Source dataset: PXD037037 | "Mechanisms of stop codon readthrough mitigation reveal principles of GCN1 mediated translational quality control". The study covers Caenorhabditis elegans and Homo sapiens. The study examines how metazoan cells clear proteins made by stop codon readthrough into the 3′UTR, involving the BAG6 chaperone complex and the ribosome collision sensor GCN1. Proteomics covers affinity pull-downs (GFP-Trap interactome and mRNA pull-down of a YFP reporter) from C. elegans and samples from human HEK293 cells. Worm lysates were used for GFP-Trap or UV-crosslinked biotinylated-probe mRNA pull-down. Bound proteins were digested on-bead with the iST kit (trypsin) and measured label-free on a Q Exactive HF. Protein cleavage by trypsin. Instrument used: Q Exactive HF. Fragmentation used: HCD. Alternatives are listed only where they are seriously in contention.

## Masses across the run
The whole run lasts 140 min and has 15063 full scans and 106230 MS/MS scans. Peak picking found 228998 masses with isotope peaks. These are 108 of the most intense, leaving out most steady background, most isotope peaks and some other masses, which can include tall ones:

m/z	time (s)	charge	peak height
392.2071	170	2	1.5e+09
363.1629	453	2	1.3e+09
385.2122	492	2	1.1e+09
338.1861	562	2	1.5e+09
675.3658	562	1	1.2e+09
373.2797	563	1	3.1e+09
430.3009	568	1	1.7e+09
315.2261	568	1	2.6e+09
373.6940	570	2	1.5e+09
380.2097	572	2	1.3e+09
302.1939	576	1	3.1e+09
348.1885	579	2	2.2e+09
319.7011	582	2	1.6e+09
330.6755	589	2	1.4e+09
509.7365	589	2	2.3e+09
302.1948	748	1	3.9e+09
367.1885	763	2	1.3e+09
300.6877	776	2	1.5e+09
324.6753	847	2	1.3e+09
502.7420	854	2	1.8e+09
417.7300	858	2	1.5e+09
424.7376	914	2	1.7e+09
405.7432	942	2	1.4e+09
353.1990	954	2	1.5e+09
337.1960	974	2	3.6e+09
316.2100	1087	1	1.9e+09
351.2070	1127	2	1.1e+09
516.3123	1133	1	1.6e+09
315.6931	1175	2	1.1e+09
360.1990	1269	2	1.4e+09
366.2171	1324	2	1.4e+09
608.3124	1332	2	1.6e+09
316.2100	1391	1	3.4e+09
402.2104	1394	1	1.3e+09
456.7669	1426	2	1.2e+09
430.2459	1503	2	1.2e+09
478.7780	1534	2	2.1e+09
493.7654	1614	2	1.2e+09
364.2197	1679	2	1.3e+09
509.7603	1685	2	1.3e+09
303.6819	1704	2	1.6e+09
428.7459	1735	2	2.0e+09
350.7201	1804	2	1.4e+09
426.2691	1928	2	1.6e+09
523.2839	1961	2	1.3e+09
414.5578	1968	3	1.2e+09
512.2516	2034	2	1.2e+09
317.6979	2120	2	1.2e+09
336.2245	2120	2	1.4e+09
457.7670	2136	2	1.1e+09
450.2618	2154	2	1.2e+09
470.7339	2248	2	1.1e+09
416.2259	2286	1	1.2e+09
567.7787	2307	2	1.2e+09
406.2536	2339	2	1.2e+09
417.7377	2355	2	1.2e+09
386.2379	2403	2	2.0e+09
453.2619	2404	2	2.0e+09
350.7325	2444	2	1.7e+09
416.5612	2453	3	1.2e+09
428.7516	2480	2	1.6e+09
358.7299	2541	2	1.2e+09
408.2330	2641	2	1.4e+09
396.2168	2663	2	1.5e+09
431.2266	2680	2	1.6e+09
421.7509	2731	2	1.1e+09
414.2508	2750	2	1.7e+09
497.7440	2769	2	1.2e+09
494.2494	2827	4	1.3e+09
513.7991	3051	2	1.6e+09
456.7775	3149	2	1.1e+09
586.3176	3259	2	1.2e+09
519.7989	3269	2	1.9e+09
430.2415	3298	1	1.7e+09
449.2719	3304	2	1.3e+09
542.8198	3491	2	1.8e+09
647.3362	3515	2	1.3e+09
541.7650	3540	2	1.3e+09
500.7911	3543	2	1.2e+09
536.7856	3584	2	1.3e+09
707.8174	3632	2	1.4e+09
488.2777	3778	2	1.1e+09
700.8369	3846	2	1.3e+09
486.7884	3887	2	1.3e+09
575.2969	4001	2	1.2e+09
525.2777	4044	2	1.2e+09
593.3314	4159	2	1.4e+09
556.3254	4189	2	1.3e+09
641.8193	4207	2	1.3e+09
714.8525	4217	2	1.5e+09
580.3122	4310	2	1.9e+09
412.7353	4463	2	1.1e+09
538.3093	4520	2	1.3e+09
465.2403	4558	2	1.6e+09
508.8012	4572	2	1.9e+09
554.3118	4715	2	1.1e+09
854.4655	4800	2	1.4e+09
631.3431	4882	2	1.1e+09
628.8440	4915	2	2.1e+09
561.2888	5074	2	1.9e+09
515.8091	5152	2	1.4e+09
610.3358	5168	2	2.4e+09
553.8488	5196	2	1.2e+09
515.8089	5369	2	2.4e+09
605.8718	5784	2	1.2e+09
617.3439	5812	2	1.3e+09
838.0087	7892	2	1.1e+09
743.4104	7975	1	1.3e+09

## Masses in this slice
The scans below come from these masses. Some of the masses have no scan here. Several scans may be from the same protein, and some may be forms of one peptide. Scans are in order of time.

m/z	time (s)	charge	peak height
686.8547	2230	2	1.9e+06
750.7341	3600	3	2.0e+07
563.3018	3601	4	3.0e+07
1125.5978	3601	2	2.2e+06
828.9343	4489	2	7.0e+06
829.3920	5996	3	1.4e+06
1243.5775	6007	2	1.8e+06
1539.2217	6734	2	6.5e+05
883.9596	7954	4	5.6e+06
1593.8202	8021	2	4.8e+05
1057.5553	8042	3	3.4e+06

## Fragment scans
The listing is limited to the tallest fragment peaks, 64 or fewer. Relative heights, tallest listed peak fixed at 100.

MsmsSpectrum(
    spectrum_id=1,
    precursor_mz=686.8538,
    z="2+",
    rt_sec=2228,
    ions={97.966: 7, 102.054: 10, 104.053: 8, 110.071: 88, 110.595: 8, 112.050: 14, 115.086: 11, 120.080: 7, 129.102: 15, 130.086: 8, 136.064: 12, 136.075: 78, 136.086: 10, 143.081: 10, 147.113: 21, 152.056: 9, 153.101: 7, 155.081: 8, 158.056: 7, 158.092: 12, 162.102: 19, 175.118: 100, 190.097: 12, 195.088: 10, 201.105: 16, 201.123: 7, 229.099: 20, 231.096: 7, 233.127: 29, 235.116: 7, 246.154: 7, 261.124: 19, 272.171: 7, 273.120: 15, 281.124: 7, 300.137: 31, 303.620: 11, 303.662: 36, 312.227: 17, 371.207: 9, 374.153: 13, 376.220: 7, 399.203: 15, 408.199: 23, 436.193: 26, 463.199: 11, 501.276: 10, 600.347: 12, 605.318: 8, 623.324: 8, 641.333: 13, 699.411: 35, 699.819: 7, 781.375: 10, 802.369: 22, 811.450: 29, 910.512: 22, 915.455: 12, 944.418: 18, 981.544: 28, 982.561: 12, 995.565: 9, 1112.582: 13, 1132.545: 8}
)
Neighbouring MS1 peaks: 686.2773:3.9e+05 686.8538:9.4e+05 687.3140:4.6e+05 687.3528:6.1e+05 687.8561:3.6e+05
Peptide matches:
  YPMAVGLNK(+58.01)GHK: about even
Peak assignments:
147.11	y1
641.33	y5
811.45	y7
910.51	y8
981.54	y9
1112.58	y10
605.32	y11++
261.12	b2
463.20	b4
129.10	y1-H2O
130.09	y1-NH3
374.15	b3-H2O
233.13	a2
300.14	internal PMA
399.20	internal PMAV
104.05	immonium M
110.07	immonium H
136.08	immonium Y

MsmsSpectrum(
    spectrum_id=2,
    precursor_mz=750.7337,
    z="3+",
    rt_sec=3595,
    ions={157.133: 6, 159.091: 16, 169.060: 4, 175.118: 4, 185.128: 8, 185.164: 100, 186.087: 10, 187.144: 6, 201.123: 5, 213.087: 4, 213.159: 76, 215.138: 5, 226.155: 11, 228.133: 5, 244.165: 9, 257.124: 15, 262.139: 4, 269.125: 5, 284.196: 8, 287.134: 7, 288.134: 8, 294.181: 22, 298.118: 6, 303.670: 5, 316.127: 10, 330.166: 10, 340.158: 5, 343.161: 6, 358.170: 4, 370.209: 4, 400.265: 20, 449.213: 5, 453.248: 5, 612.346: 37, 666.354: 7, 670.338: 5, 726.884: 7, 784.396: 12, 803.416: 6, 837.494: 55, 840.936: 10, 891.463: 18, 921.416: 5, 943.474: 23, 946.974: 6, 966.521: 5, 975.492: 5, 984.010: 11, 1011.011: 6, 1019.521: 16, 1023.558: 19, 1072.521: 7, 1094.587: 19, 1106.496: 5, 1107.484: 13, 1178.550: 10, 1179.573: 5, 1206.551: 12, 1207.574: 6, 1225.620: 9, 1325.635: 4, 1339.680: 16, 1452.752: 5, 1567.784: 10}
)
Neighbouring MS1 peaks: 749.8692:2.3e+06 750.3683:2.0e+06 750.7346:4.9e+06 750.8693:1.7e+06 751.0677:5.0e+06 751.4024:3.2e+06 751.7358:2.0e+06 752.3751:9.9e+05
Peptide matches:
  VLAGQTLDINMAGEPKPDRPK: almost certain
Peak assignments:
244.17	y2
400.27	y3
612.35	y5
837.49	y7
966.52	y8
1023.56	y9
1094.59	y10
1225.62	y11
1339.68	y12
670.34	y12++
1452.75	y13
726.88	y13++
1567.78	y14
784.40	y14++
840.94	y15++
891.46	y16++
984.01	y18++
1019.52	y19++
213.16	b2
284.20	b3
226.16	y2-H2O
946.97	y17-NH3++
975.49	y18-NH3++
1011.01	y19-NH3++
185.16	a2
157.13	internal LA-CO
185.13	internal LA
186.09	internal GQ
187.14	internal TL-CO
213.09	internal PD
215.14	internal TL
228.13	internal IN
257.12	internal AGQ
269.13	internal GQT-H2O
287.13	internal GQT
330.17	internal TLD
343.16	internal DIN
358.17	internal AGQT
370.21	internal LAGQ

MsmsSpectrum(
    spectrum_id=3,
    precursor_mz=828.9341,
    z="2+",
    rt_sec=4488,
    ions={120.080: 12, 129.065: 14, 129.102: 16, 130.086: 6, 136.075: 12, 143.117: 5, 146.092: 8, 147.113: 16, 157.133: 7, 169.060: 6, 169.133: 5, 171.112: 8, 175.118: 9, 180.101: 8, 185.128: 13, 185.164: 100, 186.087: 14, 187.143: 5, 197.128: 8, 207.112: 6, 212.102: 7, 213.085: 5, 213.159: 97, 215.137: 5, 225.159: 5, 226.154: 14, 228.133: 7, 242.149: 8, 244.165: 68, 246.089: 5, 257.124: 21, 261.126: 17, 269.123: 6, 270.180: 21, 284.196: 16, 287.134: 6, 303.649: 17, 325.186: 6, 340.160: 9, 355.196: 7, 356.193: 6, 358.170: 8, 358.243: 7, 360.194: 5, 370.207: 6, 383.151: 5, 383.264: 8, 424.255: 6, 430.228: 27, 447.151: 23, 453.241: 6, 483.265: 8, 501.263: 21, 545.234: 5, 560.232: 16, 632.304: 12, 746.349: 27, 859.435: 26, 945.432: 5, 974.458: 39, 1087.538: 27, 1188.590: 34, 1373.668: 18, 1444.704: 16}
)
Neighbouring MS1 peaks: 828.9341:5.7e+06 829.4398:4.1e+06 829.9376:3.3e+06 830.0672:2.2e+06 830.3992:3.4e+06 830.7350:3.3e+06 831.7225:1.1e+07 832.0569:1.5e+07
Relative to scan 2, the neutral mass is about 593.33 Da lighter. Shared peaks include that scan's b2, b3 and y2. Shifted by that mass: scan 2's y9 to 430.23 (y4 here), y10 to 501.26 (y5 here), y11 to 632.30 (y6 here), y12 to 746.35 (y7 here), y13 to 859.44 (y8 here).
Peptide matches:
  VLAGQTLDINMAGEPK: almost certain
Peak assignments:
147.11	y1
244.17	y2
430.23	y4
501.26	y5
632.30	y6
746.35	y7
859.44	y8
974.46	y9
1087.54	y10
1188.59	y11
1373.67	y13
1444.70	y14
213.16	b2
284.20	b3
129.10	y1-H2O
130.09	y1-NH3
226.15	y2-H2O
355.20	y3-H2O
185.16	a2
129.07	internal AG
157.13	internal LA-CO
185.13	internal LA
186.09	internal GQ
187.14	internal TL-CO
197.13	internal TL-H2O
215.14	internal TL
228.13	internal IN
242.15	internal LAG
246.09	internal NM
257.12	internal AGQ
269.12	internal GQT-H2O
287.13	internal GQT
358.17	internal AGQT
370.21	internal LAGQ

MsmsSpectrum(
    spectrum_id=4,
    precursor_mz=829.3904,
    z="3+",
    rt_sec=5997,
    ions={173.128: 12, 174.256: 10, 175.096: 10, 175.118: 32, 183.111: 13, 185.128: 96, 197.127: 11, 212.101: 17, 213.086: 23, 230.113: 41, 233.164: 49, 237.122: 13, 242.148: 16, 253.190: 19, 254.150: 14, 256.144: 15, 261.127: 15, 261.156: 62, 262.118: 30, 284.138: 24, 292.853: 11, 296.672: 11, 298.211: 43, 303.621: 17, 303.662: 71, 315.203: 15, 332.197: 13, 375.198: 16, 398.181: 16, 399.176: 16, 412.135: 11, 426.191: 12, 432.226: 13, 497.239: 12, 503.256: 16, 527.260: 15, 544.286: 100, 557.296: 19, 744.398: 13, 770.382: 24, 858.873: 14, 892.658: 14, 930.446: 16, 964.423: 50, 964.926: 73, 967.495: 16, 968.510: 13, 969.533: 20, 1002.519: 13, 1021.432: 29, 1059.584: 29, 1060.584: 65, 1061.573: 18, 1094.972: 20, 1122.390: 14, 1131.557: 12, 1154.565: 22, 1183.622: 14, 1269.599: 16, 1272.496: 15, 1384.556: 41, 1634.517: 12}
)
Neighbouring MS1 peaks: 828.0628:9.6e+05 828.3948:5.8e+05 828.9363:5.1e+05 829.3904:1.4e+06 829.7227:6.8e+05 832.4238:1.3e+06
Peptide matches: no reliable match

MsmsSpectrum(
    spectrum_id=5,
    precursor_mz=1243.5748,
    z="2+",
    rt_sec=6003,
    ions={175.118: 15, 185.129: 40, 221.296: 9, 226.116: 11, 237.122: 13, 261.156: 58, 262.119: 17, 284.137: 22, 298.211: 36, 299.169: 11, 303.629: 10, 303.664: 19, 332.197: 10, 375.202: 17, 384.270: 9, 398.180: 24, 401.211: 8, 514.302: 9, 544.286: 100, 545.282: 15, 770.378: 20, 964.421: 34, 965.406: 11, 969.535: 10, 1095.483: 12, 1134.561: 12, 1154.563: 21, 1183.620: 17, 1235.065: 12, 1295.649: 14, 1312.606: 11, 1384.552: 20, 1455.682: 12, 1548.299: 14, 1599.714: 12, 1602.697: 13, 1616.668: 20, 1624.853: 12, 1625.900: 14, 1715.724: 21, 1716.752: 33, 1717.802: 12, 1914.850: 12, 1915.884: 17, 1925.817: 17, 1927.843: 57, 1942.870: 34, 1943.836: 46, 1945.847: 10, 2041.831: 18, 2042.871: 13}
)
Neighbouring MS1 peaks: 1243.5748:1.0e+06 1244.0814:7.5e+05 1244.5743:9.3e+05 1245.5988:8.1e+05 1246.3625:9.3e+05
Peptide matches: unidentified

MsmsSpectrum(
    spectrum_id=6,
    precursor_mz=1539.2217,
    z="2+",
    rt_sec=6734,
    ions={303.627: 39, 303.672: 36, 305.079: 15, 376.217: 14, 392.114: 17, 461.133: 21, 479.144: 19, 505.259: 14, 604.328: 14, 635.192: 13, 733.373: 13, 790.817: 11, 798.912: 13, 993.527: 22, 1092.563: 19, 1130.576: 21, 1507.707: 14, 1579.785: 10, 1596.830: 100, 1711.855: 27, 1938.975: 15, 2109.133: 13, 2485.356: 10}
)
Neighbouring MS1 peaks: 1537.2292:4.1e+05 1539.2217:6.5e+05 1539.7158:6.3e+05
Peptide matches:
  (+42.01)-M(+15.99)DSSSSSSAAGLGAVDPQLQHFIEVETQK: highly likely
Peak assignments:
376.22	y3
505.26	y4
604.33	y5
733.37	y6
993.53	y8
1130.58	y9
1596.83	y13
1711.86	y14
1938.98	y17
305.08	b2
392.11	b3
479.14	b4
1579.79	y13-NH3
461.13	b4-H2O
635.19	b6-H2O

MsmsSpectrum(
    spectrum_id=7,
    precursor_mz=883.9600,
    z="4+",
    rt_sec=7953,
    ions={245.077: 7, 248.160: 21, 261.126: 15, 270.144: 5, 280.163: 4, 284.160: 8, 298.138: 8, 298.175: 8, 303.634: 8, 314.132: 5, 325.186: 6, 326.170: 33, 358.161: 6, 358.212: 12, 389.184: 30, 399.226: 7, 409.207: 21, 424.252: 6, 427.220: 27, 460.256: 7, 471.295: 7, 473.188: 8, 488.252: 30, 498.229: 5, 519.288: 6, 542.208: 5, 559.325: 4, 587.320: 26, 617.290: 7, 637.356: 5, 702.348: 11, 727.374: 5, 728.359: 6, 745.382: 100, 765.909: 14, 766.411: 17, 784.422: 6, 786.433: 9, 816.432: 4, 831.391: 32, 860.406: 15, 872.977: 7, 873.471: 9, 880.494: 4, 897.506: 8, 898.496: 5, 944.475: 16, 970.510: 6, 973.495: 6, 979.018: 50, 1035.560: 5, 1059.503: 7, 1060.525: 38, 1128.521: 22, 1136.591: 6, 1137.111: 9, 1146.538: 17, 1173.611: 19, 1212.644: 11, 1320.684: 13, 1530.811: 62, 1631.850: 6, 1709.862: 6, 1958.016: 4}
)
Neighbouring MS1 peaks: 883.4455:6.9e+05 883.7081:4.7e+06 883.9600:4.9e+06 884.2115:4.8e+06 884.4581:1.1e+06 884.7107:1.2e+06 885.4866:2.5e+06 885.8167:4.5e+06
Peptide matches:
  M(+15.99)IQVVDEIDSITTLPDLTPLFISIDPERDTK as its M+2 isotope: almost certain
Peak assignments:
248.16	y2
519.29	y4
745.38	y6
860.41	y7
973.50	y8
1060.53	y9
1173.61	y10
1320.68	y11
1530.81	y13
765.91	y13++
1631.85	y14
816.43	y14++
872.98	y15++
979.02	y17++
1035.56	y18++
261.13	b2
389.18	b3
488.25	b4
587.32	b5
702.35	b6
831.39	b7
944.48	b8
1059.50	b9
1146.54	b10
727.37	y6-H2O
728.36	y6-NH3
970.51	y17-NH3++
325.19	b3-CH4SO
424.25	b4-CH4SO
1128.52	b10-H2O
460.26	a4
559.33	a5
245.08	internal DE
326.17	internal LPD
358.16	internal DEI
358.21	internal PLF
427.22	internal TLPD
471.30	internal PLFI
473.19	internal DEID
498.23	internal DPER
637.36	internal PDLTPL
766.41	y13++ isotope
873.47	y15++ isotope

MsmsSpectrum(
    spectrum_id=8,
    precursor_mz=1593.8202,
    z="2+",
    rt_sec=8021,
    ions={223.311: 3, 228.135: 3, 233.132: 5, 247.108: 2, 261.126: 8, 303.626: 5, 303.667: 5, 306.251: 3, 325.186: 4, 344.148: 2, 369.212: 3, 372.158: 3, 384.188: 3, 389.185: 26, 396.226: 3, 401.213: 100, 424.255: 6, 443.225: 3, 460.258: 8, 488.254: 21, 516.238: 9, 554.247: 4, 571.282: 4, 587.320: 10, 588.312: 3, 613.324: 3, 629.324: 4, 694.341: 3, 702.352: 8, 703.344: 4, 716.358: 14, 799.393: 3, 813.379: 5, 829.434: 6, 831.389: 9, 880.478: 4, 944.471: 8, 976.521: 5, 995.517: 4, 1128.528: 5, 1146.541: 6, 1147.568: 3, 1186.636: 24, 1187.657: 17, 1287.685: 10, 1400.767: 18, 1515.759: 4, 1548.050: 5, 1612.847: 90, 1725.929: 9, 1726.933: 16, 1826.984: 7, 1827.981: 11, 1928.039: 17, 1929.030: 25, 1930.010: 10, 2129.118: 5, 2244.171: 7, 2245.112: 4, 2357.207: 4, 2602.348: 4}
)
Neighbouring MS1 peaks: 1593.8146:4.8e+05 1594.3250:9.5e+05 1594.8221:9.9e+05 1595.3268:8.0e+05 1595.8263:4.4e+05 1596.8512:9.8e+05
Peptide matches:
  M(+15.99)IQVVDEIDSITTLPDLTPLFISIDPER: almost certain
Peak assignments:
401.21	y3
516.24	y4
629.32	y5
716.36	y6
829.43	y7
976.52	y8
1186.64	y10
1287.69	y11
1400.77	y12
1612.85	y14
1725.93	y15
1826.98	y16
1928.04	y17
261.13	b2
389.19	b3
488.25	b4
587.32	b5
702.35	b6
831.39	b7
944.47	b8
1146.54	b10
384.19	y3-NH3
325.19	b3-CH4SO
372.16	b3-NH3
424.26	b4-CH4SO
813.38	b7-H2O
880.48	b8-CH4SO
1128.53	b10-H2O
233.13	a2
460.26	a4
228.14	internal QV
1726.93	y15 isotope
1827.98	y16 isotope
1929.03	y17 isotope

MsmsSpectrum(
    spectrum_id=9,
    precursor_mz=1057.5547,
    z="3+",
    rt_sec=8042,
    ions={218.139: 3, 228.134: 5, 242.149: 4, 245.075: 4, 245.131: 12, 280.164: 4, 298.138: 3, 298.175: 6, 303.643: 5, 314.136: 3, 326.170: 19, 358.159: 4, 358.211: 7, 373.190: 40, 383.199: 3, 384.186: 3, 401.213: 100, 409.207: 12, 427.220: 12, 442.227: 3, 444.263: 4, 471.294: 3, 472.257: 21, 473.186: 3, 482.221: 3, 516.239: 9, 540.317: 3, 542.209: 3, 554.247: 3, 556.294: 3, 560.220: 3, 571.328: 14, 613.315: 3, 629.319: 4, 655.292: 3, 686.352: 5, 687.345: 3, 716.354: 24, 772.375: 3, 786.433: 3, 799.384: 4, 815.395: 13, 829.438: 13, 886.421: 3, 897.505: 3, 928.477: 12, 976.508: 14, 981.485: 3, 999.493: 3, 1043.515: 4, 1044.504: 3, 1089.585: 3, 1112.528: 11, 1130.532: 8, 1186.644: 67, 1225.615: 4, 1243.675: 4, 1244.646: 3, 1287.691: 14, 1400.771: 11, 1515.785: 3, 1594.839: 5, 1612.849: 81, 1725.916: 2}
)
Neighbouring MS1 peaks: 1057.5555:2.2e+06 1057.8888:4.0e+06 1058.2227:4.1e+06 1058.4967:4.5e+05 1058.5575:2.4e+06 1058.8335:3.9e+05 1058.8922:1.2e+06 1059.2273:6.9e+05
Against scan 8, this peptide measures about 15.98 Da lighter. Shared peaks include scan 8's y5, y6, y7, y8, y10, y11, y12 and y14. Moved by the same mass: scan 8's b5 to 571.33, b6 to 686.35, b7 to 815.40, b8 to 928.48, b10 to 1130.53.
Peptide matches:
  MIQVVDEIDSITTLPDLTPLFISIDPER: almost certain
Peak assignments:
401.21	y3
516.24	y4
629.32	y5
716.35	y6
829.44	y7
976.51	y8
1089.59	y9
1186.64	y10
1287.69	y11
1400.77	y12
1515.79	y13
1612.85	y14
245.13	b2
373.19	b3
472.26	b4
571.33	b5
686.35	b6
815.40	b7
928.48	b8
1043.52	b9
1130.53	b10
383.20	y3-H2O
384.19	y3-NH3
1594.84	y14-H2O
1112.53	b10-H2O
1225.62	b11-H2O
444.26	a4
228.13	internal QV
242.15	internal IQ
245.08	internal DE
326.17	internal LPD
358.16	internal DEI
358.21	internal PLF
427.22	internal TLPD
442.23	internal QVVD
471.29	internal PLFI
473.19	internal DEID

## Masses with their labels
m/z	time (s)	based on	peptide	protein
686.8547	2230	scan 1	YPMAVGLNK(+58.01)GHK (only a guess)	RPL36, if the peptide is right
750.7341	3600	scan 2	VLAGQTLDINMAGEPKPDRPK	RALY
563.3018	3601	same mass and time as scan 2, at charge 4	VLAGQTLDINMAGEPKPDRPK	RALY
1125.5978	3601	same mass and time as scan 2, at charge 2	VLAGQTLDINMAGEPKPDRPK	RALY
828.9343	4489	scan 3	VLAGQTLDINMAGEPK	RALY
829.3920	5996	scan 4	no label	-
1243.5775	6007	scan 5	no label	-
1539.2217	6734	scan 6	(+42.01)-M(+15.99)DSSSSSSAAGLGAVDPQLQHFIEVETQK	TIMM8A
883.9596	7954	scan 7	M(+15.99)IQVVDEIDSITTLPDLTPLFISIDPERDTK as its M+2 isotope	SCO1
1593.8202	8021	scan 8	M(+15.99)IQVVDEIDSITTLPDLTPLFISIDPER	SCO1
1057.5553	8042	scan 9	MIQVVDEIDSITTLPDLTPLFISIDPER	SCO1

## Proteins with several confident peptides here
- Scans 2 and 3: 2 peptides of RNA-binding protein Raly (RALY, Q9UKM9, Homo sapiens). These scans cover residues 79-99 of its 306 residues.
- Scans 7, 8 and 9: 2 peptides of Protein SCO1 homolog, mitochondrial (SCO1, O75880, Homo sapiens). These scans cover residues 180-210 of its 301 residues.